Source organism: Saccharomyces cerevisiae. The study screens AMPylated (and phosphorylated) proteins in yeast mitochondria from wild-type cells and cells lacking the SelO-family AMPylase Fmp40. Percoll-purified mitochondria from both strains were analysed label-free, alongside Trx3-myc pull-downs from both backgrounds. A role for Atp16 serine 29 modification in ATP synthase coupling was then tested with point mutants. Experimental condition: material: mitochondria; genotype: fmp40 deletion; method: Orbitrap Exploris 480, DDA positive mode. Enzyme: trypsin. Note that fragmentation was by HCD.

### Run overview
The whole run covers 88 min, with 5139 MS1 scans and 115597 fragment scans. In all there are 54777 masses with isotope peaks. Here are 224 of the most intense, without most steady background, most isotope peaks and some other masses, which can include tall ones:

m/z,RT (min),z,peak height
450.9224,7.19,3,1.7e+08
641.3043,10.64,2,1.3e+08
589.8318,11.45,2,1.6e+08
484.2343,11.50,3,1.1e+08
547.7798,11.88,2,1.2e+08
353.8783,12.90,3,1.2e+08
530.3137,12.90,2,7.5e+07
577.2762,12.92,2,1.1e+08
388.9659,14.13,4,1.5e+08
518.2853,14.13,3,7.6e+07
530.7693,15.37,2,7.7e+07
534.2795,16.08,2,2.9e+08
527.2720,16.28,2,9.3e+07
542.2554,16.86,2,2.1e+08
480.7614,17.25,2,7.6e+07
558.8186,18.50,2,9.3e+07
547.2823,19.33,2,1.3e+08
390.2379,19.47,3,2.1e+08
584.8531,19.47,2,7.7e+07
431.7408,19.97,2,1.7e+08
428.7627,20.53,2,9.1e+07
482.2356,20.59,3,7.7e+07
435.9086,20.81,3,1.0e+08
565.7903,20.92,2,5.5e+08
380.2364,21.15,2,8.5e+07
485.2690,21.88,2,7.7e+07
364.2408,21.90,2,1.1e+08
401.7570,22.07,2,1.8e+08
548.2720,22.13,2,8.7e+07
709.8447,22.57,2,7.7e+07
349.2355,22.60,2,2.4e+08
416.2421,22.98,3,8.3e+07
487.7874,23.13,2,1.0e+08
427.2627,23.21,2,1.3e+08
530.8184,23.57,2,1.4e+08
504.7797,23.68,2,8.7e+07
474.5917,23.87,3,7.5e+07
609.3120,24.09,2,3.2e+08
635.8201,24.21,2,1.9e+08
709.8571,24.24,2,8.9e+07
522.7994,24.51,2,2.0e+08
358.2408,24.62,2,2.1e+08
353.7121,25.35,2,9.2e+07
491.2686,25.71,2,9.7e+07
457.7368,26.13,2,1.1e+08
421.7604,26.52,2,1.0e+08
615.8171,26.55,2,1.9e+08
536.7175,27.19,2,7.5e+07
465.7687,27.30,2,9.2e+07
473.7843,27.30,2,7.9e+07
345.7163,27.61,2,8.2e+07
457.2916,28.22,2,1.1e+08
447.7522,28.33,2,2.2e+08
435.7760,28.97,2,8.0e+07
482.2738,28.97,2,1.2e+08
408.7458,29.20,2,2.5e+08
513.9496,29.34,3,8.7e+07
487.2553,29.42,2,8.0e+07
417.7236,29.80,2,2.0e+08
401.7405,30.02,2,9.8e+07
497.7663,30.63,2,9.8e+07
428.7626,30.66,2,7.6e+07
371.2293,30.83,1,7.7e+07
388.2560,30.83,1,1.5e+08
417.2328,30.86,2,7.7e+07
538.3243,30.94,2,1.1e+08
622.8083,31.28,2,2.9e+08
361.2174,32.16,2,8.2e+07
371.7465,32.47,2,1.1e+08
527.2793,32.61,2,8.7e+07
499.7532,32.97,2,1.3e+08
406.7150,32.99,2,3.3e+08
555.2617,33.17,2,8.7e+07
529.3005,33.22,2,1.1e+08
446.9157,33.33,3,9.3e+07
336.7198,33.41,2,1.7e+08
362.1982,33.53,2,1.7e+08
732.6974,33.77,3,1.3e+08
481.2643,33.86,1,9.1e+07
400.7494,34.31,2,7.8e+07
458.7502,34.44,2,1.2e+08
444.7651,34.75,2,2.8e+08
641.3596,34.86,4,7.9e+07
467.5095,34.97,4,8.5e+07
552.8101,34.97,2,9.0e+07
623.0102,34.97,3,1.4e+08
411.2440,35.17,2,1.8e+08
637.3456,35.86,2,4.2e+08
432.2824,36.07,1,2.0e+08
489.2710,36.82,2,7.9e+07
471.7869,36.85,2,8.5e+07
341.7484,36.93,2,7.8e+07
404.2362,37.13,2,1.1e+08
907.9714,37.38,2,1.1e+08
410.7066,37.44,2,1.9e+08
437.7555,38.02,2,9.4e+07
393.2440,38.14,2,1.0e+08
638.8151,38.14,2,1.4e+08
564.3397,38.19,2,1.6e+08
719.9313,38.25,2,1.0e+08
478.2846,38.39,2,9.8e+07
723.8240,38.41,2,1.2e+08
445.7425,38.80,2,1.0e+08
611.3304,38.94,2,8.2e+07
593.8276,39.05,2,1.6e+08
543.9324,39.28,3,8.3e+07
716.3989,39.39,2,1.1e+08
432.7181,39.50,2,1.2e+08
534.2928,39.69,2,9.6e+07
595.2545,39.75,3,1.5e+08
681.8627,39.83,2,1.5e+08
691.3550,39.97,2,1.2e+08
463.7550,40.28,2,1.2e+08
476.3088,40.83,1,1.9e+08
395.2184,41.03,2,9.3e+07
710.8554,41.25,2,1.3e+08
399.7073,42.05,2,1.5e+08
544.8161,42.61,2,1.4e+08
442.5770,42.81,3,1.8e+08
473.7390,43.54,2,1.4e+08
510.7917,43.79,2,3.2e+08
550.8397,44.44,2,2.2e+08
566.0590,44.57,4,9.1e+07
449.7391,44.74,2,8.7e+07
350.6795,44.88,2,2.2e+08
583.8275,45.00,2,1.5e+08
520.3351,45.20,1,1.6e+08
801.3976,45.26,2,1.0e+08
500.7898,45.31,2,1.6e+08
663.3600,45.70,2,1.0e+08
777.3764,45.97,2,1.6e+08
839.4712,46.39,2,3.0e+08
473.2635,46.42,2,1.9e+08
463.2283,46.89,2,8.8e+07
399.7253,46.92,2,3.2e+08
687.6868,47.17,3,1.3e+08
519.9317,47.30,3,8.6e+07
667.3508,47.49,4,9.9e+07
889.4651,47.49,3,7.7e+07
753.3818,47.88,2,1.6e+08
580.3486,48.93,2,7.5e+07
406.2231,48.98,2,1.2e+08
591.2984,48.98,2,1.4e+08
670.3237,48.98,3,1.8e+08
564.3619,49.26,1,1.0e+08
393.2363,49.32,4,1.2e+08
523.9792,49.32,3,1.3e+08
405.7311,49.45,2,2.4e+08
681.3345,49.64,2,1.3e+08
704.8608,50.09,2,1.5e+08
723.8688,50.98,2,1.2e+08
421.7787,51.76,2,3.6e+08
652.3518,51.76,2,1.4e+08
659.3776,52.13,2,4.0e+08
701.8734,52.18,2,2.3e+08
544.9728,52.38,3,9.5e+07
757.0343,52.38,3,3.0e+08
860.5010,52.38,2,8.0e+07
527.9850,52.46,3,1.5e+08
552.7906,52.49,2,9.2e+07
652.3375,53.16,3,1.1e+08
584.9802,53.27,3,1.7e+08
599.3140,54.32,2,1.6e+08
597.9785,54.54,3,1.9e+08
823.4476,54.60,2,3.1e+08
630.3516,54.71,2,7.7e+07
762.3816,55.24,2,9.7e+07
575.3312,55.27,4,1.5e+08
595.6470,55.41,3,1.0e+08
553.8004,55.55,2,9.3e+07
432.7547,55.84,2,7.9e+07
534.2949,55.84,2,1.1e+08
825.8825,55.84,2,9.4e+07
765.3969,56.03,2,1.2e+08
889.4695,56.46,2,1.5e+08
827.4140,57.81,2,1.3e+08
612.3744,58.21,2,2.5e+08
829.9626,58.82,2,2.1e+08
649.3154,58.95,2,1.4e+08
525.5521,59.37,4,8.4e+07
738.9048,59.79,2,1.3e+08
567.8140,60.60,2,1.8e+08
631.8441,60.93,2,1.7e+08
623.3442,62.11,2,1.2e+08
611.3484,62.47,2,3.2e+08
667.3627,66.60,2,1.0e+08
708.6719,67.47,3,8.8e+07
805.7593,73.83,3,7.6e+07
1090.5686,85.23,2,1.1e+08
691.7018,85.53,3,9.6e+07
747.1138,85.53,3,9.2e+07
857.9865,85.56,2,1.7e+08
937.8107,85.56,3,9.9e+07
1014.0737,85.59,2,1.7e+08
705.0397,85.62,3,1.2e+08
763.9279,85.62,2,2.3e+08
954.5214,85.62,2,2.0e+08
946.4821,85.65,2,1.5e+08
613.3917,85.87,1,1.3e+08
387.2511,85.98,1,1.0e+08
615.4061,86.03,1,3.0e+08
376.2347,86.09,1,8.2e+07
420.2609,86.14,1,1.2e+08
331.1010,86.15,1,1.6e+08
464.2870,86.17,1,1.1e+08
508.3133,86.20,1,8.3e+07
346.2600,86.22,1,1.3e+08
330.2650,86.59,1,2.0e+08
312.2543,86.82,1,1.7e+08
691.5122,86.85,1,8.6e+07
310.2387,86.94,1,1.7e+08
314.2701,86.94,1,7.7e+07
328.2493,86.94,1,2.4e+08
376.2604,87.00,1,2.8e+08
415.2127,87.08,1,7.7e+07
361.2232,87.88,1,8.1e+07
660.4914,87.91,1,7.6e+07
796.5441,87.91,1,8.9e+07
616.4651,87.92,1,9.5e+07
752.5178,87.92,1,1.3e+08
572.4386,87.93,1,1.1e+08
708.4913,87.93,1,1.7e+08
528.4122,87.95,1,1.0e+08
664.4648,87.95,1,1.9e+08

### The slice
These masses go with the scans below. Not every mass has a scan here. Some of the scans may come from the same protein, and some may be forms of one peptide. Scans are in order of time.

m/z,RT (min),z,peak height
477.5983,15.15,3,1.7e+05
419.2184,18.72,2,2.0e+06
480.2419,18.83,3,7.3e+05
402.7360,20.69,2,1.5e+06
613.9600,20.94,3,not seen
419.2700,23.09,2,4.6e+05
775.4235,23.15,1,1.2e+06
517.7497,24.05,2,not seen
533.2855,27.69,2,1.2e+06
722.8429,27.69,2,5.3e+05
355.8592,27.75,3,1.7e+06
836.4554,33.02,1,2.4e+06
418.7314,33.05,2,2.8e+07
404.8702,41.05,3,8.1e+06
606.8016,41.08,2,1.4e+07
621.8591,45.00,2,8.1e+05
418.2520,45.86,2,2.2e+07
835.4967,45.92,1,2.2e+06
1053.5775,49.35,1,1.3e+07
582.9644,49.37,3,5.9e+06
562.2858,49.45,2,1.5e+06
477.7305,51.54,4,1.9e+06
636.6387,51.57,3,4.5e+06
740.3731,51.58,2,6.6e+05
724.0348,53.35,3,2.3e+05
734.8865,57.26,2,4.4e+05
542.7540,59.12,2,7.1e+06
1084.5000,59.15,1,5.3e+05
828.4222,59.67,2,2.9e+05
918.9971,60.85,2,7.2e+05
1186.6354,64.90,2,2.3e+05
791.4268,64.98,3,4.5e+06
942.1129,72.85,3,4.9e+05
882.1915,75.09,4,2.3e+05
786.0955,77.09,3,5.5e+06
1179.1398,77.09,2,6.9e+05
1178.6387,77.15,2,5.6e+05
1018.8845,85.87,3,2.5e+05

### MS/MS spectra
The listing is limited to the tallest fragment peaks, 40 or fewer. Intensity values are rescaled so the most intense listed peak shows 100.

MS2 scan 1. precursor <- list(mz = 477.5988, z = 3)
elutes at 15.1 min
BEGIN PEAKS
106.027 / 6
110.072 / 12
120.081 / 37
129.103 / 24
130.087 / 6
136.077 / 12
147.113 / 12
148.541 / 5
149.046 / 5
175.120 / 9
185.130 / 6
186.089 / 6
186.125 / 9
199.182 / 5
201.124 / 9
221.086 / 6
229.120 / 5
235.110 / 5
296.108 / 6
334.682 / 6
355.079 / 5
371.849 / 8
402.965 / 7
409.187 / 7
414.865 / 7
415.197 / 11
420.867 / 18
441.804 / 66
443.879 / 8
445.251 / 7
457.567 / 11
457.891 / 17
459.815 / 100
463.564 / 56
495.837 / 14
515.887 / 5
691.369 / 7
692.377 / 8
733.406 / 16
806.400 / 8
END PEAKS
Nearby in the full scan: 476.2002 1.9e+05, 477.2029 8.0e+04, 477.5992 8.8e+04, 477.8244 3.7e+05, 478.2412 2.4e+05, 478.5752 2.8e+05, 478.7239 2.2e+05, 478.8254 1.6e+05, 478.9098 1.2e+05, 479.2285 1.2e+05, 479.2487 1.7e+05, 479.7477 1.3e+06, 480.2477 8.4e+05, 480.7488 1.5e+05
Possible identities: no peptide assigned

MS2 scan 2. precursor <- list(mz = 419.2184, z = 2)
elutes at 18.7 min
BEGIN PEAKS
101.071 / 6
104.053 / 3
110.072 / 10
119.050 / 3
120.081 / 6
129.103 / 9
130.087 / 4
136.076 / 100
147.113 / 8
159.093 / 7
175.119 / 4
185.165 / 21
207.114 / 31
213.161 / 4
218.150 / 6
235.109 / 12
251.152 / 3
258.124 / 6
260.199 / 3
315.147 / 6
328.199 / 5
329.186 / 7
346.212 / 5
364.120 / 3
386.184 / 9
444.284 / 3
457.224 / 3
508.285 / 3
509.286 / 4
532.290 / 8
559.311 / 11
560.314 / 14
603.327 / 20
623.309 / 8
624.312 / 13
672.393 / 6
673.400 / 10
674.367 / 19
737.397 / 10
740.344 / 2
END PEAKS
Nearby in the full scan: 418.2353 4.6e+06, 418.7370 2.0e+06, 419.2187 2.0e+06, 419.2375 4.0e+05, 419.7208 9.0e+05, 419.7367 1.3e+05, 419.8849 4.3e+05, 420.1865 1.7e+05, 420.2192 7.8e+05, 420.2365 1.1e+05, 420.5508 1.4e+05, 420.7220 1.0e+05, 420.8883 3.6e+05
Possible identities:
  YAAWQAK - very high, 99%
From: Mitochondrial import inner membrane translocase subunit TIM17 (TIM17, P39515)
Matched peaks: 136.076: imm Y; 207.114: a2; 603.327: y5; 674.367: y6; 235.109: b2; 386.184: int AWQ; 129.103: y1-H2O; 532.290: y4; 147.113: y1; 159.093: imm W; 329.186: y3-NH3; 218.150: y2; 258.124: int AW; 101.071: imm Q; 315.147: int WQ; 346.212: y3; 328.199: y3-H2O; 130.087: y1-NH3; 457.224: int AAWQ

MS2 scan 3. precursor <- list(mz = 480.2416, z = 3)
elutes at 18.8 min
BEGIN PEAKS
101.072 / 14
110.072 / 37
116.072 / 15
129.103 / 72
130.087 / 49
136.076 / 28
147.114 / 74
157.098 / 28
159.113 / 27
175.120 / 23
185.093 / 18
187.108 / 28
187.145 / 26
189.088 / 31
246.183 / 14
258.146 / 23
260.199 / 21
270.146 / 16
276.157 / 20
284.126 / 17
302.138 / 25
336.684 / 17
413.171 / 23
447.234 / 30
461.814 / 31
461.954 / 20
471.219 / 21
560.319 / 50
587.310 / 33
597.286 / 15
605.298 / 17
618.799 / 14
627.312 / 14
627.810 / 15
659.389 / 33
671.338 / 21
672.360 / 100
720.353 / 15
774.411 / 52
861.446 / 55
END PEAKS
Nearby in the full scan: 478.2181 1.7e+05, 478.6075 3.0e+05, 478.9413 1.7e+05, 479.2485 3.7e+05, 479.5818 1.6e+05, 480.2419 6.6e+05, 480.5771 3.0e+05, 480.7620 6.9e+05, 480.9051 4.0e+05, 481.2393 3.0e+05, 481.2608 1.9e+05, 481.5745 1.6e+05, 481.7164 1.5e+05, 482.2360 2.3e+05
Possible identities: unassigned

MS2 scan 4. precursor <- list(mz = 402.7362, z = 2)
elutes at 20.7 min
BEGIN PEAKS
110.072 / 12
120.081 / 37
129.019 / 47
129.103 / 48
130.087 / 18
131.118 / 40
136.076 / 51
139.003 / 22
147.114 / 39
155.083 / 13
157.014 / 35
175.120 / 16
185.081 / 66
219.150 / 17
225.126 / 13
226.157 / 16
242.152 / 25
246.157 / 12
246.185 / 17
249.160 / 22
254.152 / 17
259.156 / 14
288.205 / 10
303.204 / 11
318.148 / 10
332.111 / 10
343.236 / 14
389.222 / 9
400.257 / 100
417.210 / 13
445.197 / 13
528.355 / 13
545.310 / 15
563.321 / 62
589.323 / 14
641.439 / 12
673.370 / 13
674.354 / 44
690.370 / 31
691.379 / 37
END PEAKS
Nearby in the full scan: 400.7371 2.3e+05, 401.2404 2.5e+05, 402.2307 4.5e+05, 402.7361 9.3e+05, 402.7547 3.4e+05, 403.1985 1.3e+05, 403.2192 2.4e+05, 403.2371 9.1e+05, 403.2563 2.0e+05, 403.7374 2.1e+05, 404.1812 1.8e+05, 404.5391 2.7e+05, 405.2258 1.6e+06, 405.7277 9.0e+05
Possible identities:
  IQYPGVK - very high, 99%
From: Atypical kinase COQ8, mitochondrial (COQ8, P27697)
Matched peaks: 400.257: y4; 563.321: y5; 136.076: imm Y; 129.103: y1-H2O; 674.354: y6-NH3; 147.114: y1; 691.379: y6; 242.152: b2; 130.087: y1-NH3; 246.185: y2; 254.152: int PGV; 155.083: int PG; 225.126: b2-NH3; 303.204: y3; 318.148: int YPG

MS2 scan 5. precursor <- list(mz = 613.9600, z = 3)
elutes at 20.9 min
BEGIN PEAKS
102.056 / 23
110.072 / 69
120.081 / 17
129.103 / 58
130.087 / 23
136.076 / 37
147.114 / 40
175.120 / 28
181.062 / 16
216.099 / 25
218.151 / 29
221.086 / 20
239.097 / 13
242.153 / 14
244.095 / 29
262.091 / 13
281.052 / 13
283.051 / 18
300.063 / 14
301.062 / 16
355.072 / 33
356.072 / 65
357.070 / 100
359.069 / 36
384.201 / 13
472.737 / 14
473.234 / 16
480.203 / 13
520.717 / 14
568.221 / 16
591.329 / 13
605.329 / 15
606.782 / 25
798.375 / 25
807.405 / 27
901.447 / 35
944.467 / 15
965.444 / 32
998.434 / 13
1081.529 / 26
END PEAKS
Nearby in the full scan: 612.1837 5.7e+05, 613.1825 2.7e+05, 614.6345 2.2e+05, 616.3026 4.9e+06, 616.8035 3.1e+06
Possible identities: unknown

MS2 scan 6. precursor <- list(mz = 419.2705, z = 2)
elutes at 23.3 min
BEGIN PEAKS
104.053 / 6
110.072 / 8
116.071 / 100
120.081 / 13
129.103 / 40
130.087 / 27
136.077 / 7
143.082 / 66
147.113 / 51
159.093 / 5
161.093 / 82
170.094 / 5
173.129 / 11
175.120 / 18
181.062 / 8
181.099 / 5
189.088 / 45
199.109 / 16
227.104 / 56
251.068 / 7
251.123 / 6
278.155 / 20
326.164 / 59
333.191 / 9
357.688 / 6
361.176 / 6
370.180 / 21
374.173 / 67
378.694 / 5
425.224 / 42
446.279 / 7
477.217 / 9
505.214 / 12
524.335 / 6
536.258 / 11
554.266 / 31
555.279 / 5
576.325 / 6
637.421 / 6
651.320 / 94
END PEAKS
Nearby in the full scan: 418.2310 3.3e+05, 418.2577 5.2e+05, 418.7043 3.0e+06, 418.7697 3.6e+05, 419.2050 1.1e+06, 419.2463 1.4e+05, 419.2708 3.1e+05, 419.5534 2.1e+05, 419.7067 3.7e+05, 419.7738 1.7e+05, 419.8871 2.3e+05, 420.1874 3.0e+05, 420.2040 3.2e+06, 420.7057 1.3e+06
Possible identities:
  SLILVHR - high, 90%
From: Putative ATP-dependent helicase IRC3 (IRC3, Q06683)
Matched peaks: 175.120: y1; 173.129: a2; 110.072: imm H; 524.335: y4; 637.421: y5

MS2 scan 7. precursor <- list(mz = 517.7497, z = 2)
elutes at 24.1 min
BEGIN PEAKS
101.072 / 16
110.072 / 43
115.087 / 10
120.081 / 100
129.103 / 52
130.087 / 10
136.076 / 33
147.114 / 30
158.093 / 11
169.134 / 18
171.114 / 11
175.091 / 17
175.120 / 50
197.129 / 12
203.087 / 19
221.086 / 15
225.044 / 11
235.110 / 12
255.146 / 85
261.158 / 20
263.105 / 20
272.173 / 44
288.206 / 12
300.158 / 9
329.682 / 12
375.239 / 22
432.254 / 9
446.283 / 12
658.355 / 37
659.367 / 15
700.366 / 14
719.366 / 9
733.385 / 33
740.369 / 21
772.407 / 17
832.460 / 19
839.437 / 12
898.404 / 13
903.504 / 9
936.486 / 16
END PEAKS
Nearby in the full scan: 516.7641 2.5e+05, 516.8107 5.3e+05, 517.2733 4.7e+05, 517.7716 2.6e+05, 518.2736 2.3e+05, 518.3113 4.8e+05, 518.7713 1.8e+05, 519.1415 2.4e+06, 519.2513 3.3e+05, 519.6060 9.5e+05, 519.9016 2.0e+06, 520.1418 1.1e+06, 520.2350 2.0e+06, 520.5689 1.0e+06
Possible identities:
  FDNPESGLR - very high, 99%
From: Mitochondrial GTP/GDP carrier protein 1 (GGC1, P38988)
Matched peaks: 120.081: imm F; 175.120: y1; 658.355: y6; 263.105: b2; 772.407: y7; 288.206: y2; 329.682: y6++; 235.110: a2; 158.093: y1-NH3; 432.254: y4

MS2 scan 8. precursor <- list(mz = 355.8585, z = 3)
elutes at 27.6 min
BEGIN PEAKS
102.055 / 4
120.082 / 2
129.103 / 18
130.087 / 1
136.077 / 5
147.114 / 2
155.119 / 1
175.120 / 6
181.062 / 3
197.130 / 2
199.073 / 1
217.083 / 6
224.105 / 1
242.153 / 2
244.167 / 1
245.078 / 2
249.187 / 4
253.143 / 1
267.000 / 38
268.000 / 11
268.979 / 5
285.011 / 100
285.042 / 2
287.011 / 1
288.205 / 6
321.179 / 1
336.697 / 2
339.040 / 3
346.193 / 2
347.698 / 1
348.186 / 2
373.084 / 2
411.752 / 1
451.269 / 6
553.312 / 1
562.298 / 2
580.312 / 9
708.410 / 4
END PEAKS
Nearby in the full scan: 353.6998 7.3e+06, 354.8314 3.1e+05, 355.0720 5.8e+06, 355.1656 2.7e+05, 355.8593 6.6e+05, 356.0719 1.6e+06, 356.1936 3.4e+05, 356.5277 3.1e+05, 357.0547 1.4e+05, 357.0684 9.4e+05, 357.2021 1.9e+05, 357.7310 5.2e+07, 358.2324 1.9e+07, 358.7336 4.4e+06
Possible identities:
  DEIKEYLR - very high, 99%
From: Maintenance of telomere capping protein 3, mitochondrial (MTC3, P53077)
Matched peaks: 580.312: y4; 175.120: y1; 451.269: y3; 217.083: a2; 288.205: y2; 136.077: imm Y; 708.410: y5; 102.055: imm E; 346.193: y5-NH3++; 562.298: y4-H2O; 245.078: b2

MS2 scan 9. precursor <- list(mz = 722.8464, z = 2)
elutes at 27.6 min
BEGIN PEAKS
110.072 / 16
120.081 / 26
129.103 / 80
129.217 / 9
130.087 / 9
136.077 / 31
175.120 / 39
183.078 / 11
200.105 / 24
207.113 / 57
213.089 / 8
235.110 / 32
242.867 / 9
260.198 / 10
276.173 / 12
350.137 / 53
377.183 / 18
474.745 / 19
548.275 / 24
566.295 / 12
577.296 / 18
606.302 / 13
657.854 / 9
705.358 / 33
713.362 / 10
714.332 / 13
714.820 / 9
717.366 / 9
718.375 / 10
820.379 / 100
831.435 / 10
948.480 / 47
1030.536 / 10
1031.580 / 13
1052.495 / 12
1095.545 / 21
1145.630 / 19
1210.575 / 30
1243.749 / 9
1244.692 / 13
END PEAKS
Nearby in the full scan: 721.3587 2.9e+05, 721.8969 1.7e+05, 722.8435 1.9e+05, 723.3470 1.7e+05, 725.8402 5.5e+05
Possible identities:
  SFDFKDQTVSDR - high, 90%
From: Atypical kinase COQ8, mitochondrial (COQ8, P27697)
Matched peaks: 820.379: y7; 207.113: a2; 350.137: b3; 948.480: y8; 175.120: y1; 705.358: y6; 235.110: b2; 1210.575: y10; 120.081: imm F; 548.275: y9++; 1095.545: y9; 474.745: y8++; 377.183: y3; 577.296: y5; 714.332: p-NH3++; 276.173: int FK

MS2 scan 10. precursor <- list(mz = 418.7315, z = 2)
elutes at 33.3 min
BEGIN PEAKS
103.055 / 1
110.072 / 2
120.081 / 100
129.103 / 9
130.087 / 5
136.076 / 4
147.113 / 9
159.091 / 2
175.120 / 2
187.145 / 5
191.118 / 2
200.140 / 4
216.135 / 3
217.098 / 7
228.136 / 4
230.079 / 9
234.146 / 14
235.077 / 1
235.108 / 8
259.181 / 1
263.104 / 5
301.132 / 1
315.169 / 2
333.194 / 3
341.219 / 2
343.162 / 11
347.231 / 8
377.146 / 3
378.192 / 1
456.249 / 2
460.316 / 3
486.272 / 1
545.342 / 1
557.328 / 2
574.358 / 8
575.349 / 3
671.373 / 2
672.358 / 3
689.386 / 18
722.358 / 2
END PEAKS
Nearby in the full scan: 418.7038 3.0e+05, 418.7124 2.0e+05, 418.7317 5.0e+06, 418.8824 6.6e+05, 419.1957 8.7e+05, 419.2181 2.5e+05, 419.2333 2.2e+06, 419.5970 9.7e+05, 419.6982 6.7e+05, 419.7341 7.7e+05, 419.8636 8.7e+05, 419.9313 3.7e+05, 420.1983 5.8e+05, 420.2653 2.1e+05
Possible identities:
  FDNLLSK - very high, 99%
From: Mitochondrial GTP/GDP carrier protein 1 (GGC1, P38988)
Matched peaks: 120.081: imm F; 689.386: y6; 234.146: y2; 343.162: int DNL; 129.103: y1-H2O; 230.079: int DN; 147.113: y1; 347.231: y3; 235.108: a2; 574.358: y5; 263.104: b2; 130.087: y1-NH3; 200.140: int NL-CO; 228.136: int NL; 377.146: b3; 216.135: y2-H2O; 672.358: y6-NH3; 460.316: y4; 557.328: y5-NH3; 341.219: int NLL; 671.373: y6-H2O; 456.249: int DNLL

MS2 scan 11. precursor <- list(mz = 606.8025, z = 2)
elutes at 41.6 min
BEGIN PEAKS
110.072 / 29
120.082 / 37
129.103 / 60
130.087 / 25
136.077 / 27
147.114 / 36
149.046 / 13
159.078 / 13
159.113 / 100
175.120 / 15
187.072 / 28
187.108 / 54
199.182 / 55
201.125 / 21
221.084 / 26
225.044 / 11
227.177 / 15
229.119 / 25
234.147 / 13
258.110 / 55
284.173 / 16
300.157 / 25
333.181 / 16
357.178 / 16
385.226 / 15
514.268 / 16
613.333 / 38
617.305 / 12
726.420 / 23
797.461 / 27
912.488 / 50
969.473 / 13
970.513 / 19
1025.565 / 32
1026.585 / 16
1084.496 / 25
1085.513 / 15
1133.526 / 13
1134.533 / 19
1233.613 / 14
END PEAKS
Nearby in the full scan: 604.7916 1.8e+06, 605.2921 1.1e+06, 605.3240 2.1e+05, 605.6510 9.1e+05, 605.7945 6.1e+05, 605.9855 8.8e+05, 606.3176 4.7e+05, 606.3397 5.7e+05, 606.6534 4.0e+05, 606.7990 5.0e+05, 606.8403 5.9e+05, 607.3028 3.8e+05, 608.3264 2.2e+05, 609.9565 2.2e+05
Possible identities:
  KDFDNLFGEK - high, 90%
From: Mitochondrial GTP/GDP carrier protein 1 (GGC1, P38988)
Matched peaks: 129.103: y1-H2O; 120.082: imm F; 147.114: y1; 130.087: y1-NH3; 1084.496: y9; 333.181: y3; 969.473: y8

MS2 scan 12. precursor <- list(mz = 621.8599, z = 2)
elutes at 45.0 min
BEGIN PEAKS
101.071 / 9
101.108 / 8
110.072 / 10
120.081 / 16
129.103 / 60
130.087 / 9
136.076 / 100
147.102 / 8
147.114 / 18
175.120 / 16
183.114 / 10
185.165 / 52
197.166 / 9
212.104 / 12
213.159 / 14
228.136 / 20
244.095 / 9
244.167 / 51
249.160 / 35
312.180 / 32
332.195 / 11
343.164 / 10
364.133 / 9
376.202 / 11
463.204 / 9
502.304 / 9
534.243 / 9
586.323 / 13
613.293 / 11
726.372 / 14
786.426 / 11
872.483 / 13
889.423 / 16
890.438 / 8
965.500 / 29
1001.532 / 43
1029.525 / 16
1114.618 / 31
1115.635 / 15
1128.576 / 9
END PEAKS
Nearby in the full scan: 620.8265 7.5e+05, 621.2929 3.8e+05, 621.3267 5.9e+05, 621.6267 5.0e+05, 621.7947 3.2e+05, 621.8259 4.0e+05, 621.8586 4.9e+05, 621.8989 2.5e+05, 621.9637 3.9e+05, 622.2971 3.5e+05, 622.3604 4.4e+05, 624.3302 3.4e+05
Possible identities:
  KLEEQLRDLV - high, 90%
From: Maintenance of telomere capping protein 3, mitochondrial (MTC3, P53077)
Matched peaks: 1001.532: y8; 1114.618: y9; 213.159: y2-H2O; 872.483: y7; 502.304: y4; 101.071: imm Q; 101.108: a1

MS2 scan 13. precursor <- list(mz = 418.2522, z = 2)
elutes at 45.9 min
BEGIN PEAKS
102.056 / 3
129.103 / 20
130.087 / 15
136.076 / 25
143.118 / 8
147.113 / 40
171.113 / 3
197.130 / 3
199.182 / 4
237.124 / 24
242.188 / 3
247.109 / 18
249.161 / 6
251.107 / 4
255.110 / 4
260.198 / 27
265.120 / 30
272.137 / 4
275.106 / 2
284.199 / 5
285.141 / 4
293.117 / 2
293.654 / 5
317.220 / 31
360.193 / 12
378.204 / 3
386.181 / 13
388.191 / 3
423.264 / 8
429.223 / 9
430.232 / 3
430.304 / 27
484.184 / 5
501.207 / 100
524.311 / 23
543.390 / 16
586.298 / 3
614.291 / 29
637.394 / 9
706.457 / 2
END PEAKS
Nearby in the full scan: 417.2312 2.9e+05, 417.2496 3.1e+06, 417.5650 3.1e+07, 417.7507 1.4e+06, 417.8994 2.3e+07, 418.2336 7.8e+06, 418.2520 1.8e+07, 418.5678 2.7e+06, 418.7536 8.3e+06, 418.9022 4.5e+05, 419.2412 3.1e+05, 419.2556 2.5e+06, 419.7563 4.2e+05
Possible identities:
  EYILGLK - very high, 99%
From: Mitochondrial GTP/GDP carrier protein 1 (GGC1, P38988)
Matched peaks: 147.113: y1; 317.220: y3; 265.120: a2; 430.304: y4; 260.198: y2; 136.076: imm Y; 129.103: y1-H2O; 543.390: y5; 130.087: y1-NH3; 143.118: int LG-CO; 284.199: int ILG; 102.056: a1; 242.188: y2-H2O; 388.191: b3-H2O; 378.204: a3; 171.113: int LG; 275.106: b2-H2O; 706.457: y6; 293.117: b2

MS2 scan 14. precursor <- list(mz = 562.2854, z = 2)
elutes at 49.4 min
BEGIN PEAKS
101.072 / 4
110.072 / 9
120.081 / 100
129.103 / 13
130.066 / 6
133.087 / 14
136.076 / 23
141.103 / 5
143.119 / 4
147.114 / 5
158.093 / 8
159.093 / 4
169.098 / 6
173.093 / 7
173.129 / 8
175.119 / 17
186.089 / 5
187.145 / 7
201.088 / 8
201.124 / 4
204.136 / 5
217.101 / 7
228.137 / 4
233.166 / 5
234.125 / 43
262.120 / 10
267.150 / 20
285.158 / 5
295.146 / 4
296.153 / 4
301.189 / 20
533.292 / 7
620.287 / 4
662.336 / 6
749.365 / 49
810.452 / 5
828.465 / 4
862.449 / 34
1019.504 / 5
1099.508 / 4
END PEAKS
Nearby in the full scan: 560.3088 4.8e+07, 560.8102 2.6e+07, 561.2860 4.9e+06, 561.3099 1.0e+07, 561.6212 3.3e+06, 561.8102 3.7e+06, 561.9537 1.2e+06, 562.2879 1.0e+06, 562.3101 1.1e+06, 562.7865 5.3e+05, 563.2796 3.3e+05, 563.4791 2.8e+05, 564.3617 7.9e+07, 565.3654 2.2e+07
Possible identities:
  NFISENIMR - very high, 99%
From: Atypical kinase COQ8, mitochondrial (COQ8, P27697)
Matched peaks: 120.081: imm F; 749.365: y6; 234.125: a2; 862.449: y7; 267.150: y4++; 175.119: y1; 262.120: b2; 173.129: int IS-CO; 158.093: y1-NH3; 533.292: y4; 662.336: y5; 201.124: int IS; 228.137: int NI

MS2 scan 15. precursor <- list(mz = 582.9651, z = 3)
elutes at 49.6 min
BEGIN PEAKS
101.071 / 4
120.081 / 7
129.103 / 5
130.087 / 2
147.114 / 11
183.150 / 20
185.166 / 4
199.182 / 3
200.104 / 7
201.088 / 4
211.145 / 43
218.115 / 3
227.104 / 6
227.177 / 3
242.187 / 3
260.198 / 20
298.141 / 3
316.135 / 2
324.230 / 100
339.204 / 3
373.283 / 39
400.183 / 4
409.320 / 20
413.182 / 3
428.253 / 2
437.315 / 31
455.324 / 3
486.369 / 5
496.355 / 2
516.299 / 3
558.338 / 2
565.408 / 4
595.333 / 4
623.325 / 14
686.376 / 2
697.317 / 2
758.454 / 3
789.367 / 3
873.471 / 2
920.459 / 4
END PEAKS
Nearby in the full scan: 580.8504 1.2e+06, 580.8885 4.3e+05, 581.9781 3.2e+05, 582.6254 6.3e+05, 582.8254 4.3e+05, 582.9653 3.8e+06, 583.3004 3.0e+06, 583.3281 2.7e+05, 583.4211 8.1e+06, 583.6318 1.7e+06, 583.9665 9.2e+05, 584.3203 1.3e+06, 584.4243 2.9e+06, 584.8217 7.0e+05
Possible identities:
  PM[Oxidation]APPLPEAPSSQPLQA - high, 90%
From: Mitochondrial import inner membrane translocase subunit TIM17 (TIM17, P39515)
Matched peaks: 623.325: b6; 200.104: y2-H2O; 595.333: a6; 101.071: imm Q; 920.459: b9; 201.088: y2-NH3; 218.115: y2; 316.135: b3; 428.253: y4

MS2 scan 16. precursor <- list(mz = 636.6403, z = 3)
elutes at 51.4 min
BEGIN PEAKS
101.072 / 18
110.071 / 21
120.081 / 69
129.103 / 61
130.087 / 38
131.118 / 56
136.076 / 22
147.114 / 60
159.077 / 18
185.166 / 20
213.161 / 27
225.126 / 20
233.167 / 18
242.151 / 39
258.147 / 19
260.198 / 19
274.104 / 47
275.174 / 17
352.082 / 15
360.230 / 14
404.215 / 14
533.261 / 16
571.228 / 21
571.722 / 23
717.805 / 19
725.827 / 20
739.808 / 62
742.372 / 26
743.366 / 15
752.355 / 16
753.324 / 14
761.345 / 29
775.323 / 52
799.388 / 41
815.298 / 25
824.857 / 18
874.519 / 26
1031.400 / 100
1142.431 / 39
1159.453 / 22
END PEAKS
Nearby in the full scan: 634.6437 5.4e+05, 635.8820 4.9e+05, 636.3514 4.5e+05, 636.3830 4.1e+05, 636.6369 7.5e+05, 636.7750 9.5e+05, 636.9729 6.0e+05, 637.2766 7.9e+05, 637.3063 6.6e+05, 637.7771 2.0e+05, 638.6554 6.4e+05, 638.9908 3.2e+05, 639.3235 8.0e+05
Possible identities:
  TPKTQLENSDNFEEQK - high, 85%
  something else - very low, 15%
From: Rho-type GTPase-activating protein 1 (RGA1, P39083)
Matched peaks: 120.081: imm F; 129.103: y1-H2O; 147.114: y1; 130.087: y1-NH3; 258.147: y2-NH3; 101.072: imm Q; 275.174: y2; 533.261: y4; 404.215: y3

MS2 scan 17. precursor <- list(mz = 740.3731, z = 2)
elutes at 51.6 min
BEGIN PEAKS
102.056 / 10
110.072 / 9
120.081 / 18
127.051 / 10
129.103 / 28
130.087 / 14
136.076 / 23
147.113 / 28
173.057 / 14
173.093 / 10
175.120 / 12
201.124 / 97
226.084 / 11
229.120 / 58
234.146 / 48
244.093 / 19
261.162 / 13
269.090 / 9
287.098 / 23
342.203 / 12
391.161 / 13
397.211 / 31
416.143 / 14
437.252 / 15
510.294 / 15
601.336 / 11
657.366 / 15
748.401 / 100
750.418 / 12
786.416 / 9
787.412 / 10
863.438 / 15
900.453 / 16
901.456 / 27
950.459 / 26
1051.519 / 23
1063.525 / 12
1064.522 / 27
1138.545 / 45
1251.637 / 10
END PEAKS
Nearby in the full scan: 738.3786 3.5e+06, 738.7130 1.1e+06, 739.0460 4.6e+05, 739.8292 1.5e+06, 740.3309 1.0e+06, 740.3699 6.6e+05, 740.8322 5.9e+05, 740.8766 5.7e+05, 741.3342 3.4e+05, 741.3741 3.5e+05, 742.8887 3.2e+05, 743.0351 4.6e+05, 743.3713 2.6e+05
Possible identities:
  DILSTSDPVDVYR - very high, 99%
From: NADPH-dependent 1-acyldihydroxyacetone phosphate reductase (AYR1, P40471)
Matched peaks: 748.401: y6; 201.124: a2; 229.120: b2; 1138.545: y10; 950.459: y8; 136.076: imm Y; 1051.519: y9; 863.438: y7; 437.252: y3; 342.203: b3; 175.120: y1; 1251.637: y11

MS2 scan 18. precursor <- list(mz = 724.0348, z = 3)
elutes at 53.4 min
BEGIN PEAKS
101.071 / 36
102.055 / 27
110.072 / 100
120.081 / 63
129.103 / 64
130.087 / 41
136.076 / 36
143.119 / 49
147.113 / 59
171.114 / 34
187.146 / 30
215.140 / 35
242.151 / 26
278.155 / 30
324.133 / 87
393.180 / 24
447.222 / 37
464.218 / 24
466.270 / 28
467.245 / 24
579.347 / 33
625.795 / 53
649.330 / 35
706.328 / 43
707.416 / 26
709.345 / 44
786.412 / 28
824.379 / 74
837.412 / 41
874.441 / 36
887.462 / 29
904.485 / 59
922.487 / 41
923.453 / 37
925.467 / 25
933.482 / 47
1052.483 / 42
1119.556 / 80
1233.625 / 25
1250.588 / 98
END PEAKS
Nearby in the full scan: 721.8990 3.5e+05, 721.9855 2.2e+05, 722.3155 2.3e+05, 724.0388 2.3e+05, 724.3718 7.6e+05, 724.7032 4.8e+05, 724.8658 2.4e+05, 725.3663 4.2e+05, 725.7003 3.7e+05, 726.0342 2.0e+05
Possible identities:
  DAHVDSVLTLGEPFRGDVDK - high, 90%
From: Atypical kinase COQ8, mitochondrial (COQ8, P27697)
Matched peaks: 110.072: imm H; 324.133: b3; 1119.556: y10; 129.103: y1-H2O; 120.081: imm F; 147.113: y1; 933.482: y8; 706.328: b7-H2O; 130.087: y1-NH3; 837.412: b8; 874.441: y16++; 102.055: imm E; 467.245: y8++

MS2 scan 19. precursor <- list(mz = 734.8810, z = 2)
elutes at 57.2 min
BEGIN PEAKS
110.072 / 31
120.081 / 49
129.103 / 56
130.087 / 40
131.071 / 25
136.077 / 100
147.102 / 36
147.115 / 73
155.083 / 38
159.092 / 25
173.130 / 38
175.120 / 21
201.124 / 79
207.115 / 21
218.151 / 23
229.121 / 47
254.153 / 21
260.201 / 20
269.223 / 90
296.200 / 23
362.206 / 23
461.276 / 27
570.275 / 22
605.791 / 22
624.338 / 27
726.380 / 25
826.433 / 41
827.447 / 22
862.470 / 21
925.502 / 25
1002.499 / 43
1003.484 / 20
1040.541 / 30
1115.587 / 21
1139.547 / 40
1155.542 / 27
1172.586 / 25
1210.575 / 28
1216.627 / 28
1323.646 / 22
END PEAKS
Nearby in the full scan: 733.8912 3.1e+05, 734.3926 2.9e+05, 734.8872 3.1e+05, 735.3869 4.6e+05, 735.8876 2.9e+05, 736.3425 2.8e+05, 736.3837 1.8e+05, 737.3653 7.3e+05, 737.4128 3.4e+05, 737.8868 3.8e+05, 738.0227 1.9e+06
Possible identities:
  LSLDDVTTYVNTK - very high, 99%
From: Putative ATP-dependent helicase IRC3 (IRC3, Q06683)
Matched peaks: 136.077: imm Y; 201.124: b2; 147.115: y1; 129.103: y1-H2O; 229.121: int LD; 826.433: y7; 130.087: y1-NH3; 173.130: a2; 1040.541: y9; 1155.542: y10; 461.276: y4; 624.338: y5; 925.502: y8; 726.380: p-NH3++; 362.206: y3; 296.200: b3-H2O

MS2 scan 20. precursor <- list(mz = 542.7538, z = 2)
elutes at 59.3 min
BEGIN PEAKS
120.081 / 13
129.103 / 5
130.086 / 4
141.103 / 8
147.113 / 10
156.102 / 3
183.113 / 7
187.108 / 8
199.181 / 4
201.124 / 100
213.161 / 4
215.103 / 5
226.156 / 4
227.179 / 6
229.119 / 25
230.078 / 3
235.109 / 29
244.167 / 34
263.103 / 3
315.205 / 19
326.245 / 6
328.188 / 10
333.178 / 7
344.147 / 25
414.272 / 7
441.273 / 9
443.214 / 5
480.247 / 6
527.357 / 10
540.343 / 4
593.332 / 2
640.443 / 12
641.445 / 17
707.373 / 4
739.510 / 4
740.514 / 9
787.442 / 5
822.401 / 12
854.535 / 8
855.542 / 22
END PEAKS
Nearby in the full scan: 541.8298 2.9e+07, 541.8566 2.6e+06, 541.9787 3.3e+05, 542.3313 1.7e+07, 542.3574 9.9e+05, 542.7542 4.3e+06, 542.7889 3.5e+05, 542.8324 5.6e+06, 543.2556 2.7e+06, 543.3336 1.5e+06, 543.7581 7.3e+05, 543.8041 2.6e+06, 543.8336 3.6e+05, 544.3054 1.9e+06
Possible identities:
  DFDNLFGEK - very high, 99%
From: Mitochondrial GTP/GDP carrier protein 1 (GGC1, P38988)
Matched peaks: 235.109: a2; 120.081: imm F; 822.401: y7; 147.113: y1; 333.178: y3; 480.247: y4; 129.103: y1-H2O; 707.373: y6; 130.086: y1-NH3; 263.103: b2; 593.332: y5
Likely also present: DLDVILVAPK/2 at m/z 541.83, with 229.119: b2; 244.167: y2; 315.205: y3; 344.147: b3; 414.272: y4; 443.214: b4; 527.357: y5; 640.443: y6; 739.510: y7; 854.535: y8

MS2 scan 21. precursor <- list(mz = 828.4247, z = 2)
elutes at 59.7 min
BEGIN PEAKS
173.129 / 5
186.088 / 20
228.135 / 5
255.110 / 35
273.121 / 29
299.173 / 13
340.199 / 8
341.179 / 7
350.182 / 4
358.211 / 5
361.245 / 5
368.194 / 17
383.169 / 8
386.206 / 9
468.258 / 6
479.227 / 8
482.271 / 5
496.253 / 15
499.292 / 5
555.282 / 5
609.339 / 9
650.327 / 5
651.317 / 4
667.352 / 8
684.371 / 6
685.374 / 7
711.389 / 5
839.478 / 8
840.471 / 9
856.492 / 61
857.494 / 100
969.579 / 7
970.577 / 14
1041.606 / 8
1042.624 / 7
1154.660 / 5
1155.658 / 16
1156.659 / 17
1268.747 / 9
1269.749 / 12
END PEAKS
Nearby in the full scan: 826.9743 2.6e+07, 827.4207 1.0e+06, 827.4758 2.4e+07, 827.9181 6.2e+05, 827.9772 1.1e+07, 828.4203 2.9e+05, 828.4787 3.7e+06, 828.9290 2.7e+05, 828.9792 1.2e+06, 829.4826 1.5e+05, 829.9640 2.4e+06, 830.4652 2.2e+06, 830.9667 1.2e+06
Possible identities:
  DAHVDSVLTLGEPFR - low, 60%
  something else - low, 40%
From: Atypical kinase COQ8, mitochondrial (COQ8, P27697), if the peptide is right
Matched peaks: -

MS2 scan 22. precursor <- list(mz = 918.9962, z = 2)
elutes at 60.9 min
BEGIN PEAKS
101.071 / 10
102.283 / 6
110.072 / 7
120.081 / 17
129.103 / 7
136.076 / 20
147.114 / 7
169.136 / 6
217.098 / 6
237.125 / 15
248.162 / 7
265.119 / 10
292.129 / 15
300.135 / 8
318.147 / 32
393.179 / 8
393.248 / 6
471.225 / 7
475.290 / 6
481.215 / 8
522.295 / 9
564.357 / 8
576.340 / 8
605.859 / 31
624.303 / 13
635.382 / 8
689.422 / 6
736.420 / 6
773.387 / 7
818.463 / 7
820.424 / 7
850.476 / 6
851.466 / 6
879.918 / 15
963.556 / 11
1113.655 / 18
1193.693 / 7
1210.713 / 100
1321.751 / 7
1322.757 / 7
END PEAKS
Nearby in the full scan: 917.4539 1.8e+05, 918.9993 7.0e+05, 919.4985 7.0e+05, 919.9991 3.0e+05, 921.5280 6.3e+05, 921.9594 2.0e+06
Possible identities:
  FSTYQPPVVEITNITK - very high, 99%
From: Maintenance of telomere capping protein 3, mitochondrial (MTC3, P53077)
Matched peaks: 1210.713: y11; 318.147: b3-H2O; 605.859: y11++; 136.076: imm Y; 1113.655: y10; 120.081: imm F; 237.125: int TY-CO; 292.129: int YQ; 265.119: int TY; 101.071: imm Q; 522.295: int PPVVE; 481.215: b4-H2O; 393.179: int TYQ; 635.382: int PPVVEI; 576.340: y5; 1193.693: y11-NH3; 818.463: y7; 1322.757: y12-NH3 isotope; 1321.751: y12-NH3; 248.162: y2; 129.103: y1-H2O; 147.114: y1; 689.422: y6; 217.098: b2-H2O; 475.290: y4; 393.248: int PPVV

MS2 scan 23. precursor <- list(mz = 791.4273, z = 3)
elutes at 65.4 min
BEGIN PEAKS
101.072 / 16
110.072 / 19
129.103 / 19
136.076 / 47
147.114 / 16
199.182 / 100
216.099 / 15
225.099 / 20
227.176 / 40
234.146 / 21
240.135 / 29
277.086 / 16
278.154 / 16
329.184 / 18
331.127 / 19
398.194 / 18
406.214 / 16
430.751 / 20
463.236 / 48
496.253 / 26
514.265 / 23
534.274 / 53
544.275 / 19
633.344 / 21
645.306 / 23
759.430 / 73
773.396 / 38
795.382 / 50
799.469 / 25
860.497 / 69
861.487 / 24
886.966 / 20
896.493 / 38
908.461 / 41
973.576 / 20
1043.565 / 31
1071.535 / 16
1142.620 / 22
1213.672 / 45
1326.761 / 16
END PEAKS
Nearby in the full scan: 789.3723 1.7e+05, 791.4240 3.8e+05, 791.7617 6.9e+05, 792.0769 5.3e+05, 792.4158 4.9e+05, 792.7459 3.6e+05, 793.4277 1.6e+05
Possible identities:
  LLGSASAGIM[Oxidation]EIAVFHPVDTISK - high, 90%
From: Mitochondrial GTP/GDP carrier protein 1 (GGC1, P38988)
Matched peaks: 199.182: a2; 759.430: y7; 1213.672: y11; 227.176: b2; 896.493: y8; 1043.565: y9; 1142.620: y10; 234.146: y2; 886.966: y16++; 110.072: imm H; 129.103: y1-H2O; 329.184: int LGSA; 147.114: y1; 1326.761: y12; 216.099: int GSA

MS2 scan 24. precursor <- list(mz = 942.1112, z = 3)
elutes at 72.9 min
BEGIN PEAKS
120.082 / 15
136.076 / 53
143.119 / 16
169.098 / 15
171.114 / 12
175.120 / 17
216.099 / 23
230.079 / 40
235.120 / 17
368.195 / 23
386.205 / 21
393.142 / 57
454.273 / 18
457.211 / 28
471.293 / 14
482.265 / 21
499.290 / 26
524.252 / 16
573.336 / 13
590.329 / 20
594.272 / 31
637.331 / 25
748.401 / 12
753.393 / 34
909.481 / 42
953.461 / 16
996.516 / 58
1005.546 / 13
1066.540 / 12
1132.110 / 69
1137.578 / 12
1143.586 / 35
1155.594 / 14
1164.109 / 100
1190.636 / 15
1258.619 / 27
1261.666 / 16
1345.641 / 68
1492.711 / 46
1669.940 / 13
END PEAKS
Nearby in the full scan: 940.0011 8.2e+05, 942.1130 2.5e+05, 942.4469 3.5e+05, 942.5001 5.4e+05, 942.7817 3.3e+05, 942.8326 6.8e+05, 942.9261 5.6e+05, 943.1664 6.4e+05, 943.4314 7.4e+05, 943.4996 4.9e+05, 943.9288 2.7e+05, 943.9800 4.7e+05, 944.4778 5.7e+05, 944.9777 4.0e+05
Possible identities:
  DDPAFEVPHVFPEYTTDNIITM[Oxidation]TR - low, 60%
  something else - low, 40%
From: Atypical kinase COQ8, mitochondrial (COQ8, P27697), if the peptide is right
Matched peaks: 136.076: imm Y; 637.331: y5; 175.120: y1; 524.252: y4; 120.082: imm F; 573.336: y5-CH4SO; 1066.540: y18-H2O++

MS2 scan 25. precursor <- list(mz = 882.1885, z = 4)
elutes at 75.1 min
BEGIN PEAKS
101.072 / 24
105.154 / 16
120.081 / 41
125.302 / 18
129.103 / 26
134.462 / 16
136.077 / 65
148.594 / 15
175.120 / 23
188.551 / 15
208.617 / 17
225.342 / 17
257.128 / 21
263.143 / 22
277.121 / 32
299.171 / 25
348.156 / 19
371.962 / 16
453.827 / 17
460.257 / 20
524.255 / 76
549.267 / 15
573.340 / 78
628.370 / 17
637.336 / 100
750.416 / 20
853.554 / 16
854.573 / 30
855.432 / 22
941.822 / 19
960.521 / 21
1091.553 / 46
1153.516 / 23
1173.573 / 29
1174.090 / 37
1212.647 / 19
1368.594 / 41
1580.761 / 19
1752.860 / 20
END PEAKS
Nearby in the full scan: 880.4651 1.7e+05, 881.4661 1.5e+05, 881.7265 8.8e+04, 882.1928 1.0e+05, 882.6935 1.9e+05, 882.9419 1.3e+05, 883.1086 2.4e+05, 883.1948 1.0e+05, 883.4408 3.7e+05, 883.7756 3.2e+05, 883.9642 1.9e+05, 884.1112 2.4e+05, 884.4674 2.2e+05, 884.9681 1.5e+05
Possible identities:
  FEALLKDDPAFEVPHVFPEYTTDNIITM[Oxidation]TR - high, 90%
From: Atypical kinase COQ8, mitochondrial (COQ8, P27697)
Matched peaks: 637.336: y5; 573.340: y5-CH4SO; 524.255: y4; 136.077: imm Y; 1091.553: b19++; 120.081: imm F; 277.121: b2; 175.120: y1; 855.432: b15++; 460.257: y4-CH4SO; 750.416: y6; 348.156: b3

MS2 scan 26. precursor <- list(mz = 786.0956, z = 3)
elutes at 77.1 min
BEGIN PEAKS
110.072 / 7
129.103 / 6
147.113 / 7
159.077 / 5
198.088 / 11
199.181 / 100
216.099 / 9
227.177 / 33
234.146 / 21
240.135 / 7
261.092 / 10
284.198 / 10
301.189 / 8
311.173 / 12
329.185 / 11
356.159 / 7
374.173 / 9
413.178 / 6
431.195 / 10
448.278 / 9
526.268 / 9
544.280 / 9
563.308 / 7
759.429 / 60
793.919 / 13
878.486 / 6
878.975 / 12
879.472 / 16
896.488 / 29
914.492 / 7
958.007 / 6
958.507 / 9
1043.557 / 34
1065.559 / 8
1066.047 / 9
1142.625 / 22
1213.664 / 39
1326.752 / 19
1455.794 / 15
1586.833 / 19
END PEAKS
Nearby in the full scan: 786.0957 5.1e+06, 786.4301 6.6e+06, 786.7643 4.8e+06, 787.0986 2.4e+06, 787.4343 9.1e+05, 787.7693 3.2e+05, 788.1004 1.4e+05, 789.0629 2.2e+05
Compared with scan 23, the neutral mass is about 16.00 Da lighter. Shared peaks include scan 23's y1, y2, y7, y8, y9, y10, y11 and y12. Moved by the same mass, divided by the ion's charge: that scan's y16++ to 878.975.
Possible identities:
  LLGSASAGIMEIAVFHPVDTISK - very high, 99%
From: Mitochondrial GTP/GDP carrier protein 1 (GGC1, P38988)
Matched peaks: 199.181: a2; 759.429: y7; 1213.664: y11; 1043.557: y9; 227.177: b2; 896.488: y8; 1142.625: y10; 234.146: y2; 1326.752: y12; 1586.833: y14; 879.472: y16++ isotope; 1455.794: y13; 793.919: y14++; 878.975: y16++; 329.185: int LGSA; 198.088: int GSA-H2O; 431.195: int GIME; 284.198: b3; 261.092: int ME; 448.278: y4; 958.507: y18++ isotope; 374.173: int IME; 216.099: int GSA; 1065.559: y21++; 147.113: y1; 563.308: y5; 914.492: y17++; 110.072: imm H; 878.486: y8-H2O; 129.103: y1-H2O; 958.007: y18++; 159.077: int SA

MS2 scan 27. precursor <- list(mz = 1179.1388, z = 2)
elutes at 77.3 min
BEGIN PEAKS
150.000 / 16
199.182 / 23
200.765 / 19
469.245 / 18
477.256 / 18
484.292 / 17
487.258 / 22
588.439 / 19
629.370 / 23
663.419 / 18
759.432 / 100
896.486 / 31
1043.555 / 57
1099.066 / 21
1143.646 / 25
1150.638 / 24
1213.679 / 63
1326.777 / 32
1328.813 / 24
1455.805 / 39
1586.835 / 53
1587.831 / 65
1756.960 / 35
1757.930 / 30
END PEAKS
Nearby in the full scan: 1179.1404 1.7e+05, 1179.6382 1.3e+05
Possible identities:
  LLGSASAGIMEIAVFHPVDTISK picked at isotope +1 - high, 90%
From: Mitochondrial GTP/GDP carrier protein 1 (GGC1, P38988)
Matched peaks: 759.432: y7; 1587.831: y14 isotope; 1213.679: y11; 1043.555: y9; 1586.835: y14; 1455.805: y13; 1756.960: y16; 1326.777: y12; 896.486: y8; 199.182: a2

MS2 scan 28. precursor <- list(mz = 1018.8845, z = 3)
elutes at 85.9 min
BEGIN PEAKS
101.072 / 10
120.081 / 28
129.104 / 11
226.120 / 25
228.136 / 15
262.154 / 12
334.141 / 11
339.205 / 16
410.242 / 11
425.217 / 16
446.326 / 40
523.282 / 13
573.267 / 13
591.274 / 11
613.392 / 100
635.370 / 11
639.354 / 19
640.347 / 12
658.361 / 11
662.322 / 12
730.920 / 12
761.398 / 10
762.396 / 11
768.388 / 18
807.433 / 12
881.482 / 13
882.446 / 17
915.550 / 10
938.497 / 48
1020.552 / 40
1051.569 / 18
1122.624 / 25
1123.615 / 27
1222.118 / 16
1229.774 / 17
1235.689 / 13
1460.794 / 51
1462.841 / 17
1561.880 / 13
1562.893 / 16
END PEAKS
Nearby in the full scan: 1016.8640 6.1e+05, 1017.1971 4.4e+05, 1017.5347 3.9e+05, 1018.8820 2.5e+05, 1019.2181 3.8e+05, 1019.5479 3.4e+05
Possible identities:
  GEFTGVAVASFLQSVTPQLALGLETLYSR - very high, 99%
From: Mitochondrial import receptor subunit TOM40 (TOM40, P23644)
Matched peaks: 1460.794: y13; 938.497: y8; 120.081: imm F; 226.120: int PQ; 1122.624: y10; 639.354: y5; 768.388: y6; 1051.569: y9; 1562.893: y14 isotope; 339.205: int PQL; 425.217: y3; 228.136: int GVA; 1235.689: y11; 1561.880: y14; 881.482: y7; 573.267: b6-H2O; 662.322: b7; 730.920: y13++; 262.154: y2; 334.141: b3; 410.242: int PQLA; 591.274: b6; 761.398: b8; 101.072: imm Q

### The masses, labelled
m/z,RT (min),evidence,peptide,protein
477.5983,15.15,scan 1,no label,-
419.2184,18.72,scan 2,YAAWQAK,TIM17
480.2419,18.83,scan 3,no label,-
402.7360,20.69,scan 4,IQYPGVK,COQ8
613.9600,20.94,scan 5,no label,-
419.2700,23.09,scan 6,SLILVHR,IRC3
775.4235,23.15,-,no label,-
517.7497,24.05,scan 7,FDNPESGLR,GGC1
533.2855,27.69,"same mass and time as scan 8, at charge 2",DEIKEYLR,MTC3
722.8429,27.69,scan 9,SFDFKDQTVSDR,COQ8
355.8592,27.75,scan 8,DEIKEYLR,MTC3
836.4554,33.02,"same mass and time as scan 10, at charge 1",FDNLLSK,GGC1
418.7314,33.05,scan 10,FDNLLSK,GGC1
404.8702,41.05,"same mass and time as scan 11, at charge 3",KDFDNLFGEK,GGC1
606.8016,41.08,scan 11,KDFDNLFGEK,GGC1
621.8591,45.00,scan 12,KLEEQLRDLV,MTC3
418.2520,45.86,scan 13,EYILGLK,GGC1
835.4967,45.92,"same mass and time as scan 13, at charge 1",EYILGLK,GGC1
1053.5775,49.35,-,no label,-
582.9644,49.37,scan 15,PM[Oxidation]APPLPEAPSSQPLQA,TIM17
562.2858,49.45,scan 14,NFISENIMR,COQ8
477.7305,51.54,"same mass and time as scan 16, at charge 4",TPKTQLENSDNFEEQK,RGA1
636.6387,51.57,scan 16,TPKTQLENSDNFEEQK,RGA1
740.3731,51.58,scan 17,DILSTSDPVDVYR,AYR1
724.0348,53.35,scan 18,DAHVDSVLTLGEPFRGDVDK,COQ8
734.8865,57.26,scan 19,LSLDDVTTYVNTK,IRC3
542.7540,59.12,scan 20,DFDNLFGEK,GGC1
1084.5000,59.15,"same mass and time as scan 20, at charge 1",DFDNLFGEK,GGC1
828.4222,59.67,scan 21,DAHVDSVLTLGEPFR (uncertain),"COQ8, if the peptide is right"
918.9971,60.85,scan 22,FSTYQPPVVEITNITK,MTC3
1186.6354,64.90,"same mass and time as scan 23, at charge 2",LLGSASAGIM[Oxidation]EIAVFHPVDTISK,GGC1
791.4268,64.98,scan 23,LLGSASAGIM[Oxidation]EIAVFHPVDTISK,GGC1
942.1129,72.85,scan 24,DDPAFEVPHVFPEYTTDNIITM[Oxidation]TR (uncertain),"COQ8, if the peptide is right"
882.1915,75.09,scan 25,FEALLKDDPAFEVPHVFPEYTTDNIITM[Oxidation]TR,COQ8
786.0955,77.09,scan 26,LLGSASAGIMEIAVFHPVDTISK,GGC1
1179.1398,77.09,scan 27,LLGSASAGIMEIAVFHPVDTISK picked at isotope +1,GGC1
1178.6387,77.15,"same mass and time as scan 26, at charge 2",LLGSASAGIMEIAVFHPVDTISK,GGC1
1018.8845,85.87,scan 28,GEFTGVAVASFLQSVTPQLALGLETLYSR,TOM40

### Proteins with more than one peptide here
- Scans 2 and 15: 2 peptides of Mitochondrial import inner membrane translocase subunit TIM17 (TIM17, P39515). These scans cover residues 135-158 of its 158 residues.
- Scans 4, 9, 14, 18 and 25: 5 peptides of Atypical kinase COQ8, mitochondrial (COQ8, P27697). These scans cover residues 217-223, 276-305, 323-331 and 415-446 of its 501 residues. Scans 21 and 24 may belong here too.
- Scans 6 and 19: 2 peptides of Putative ATP-dependent helicase IRC3 (IRC3, Q06683). These scans cover residues 90-96 and 639-651 of its 689 residues.
- Scans 7, 10, 11, 13, 20, 23, 26 and 27: 6 peptides of Mitochondrial GTP/GDP carrier protein 1 (GGC1, P38988). These scans cover residues 14-36, 106-115, 197-203, 243-251 and 294-300 of its 300 residues.
- Scans 8, 12 and 22: 3 peptides of Maintenance of telomere capping protein 3, mitochondrial (MTC3, P53077). These scans cover residues 15-30, 41-48 and 114-123 of its 123 residues.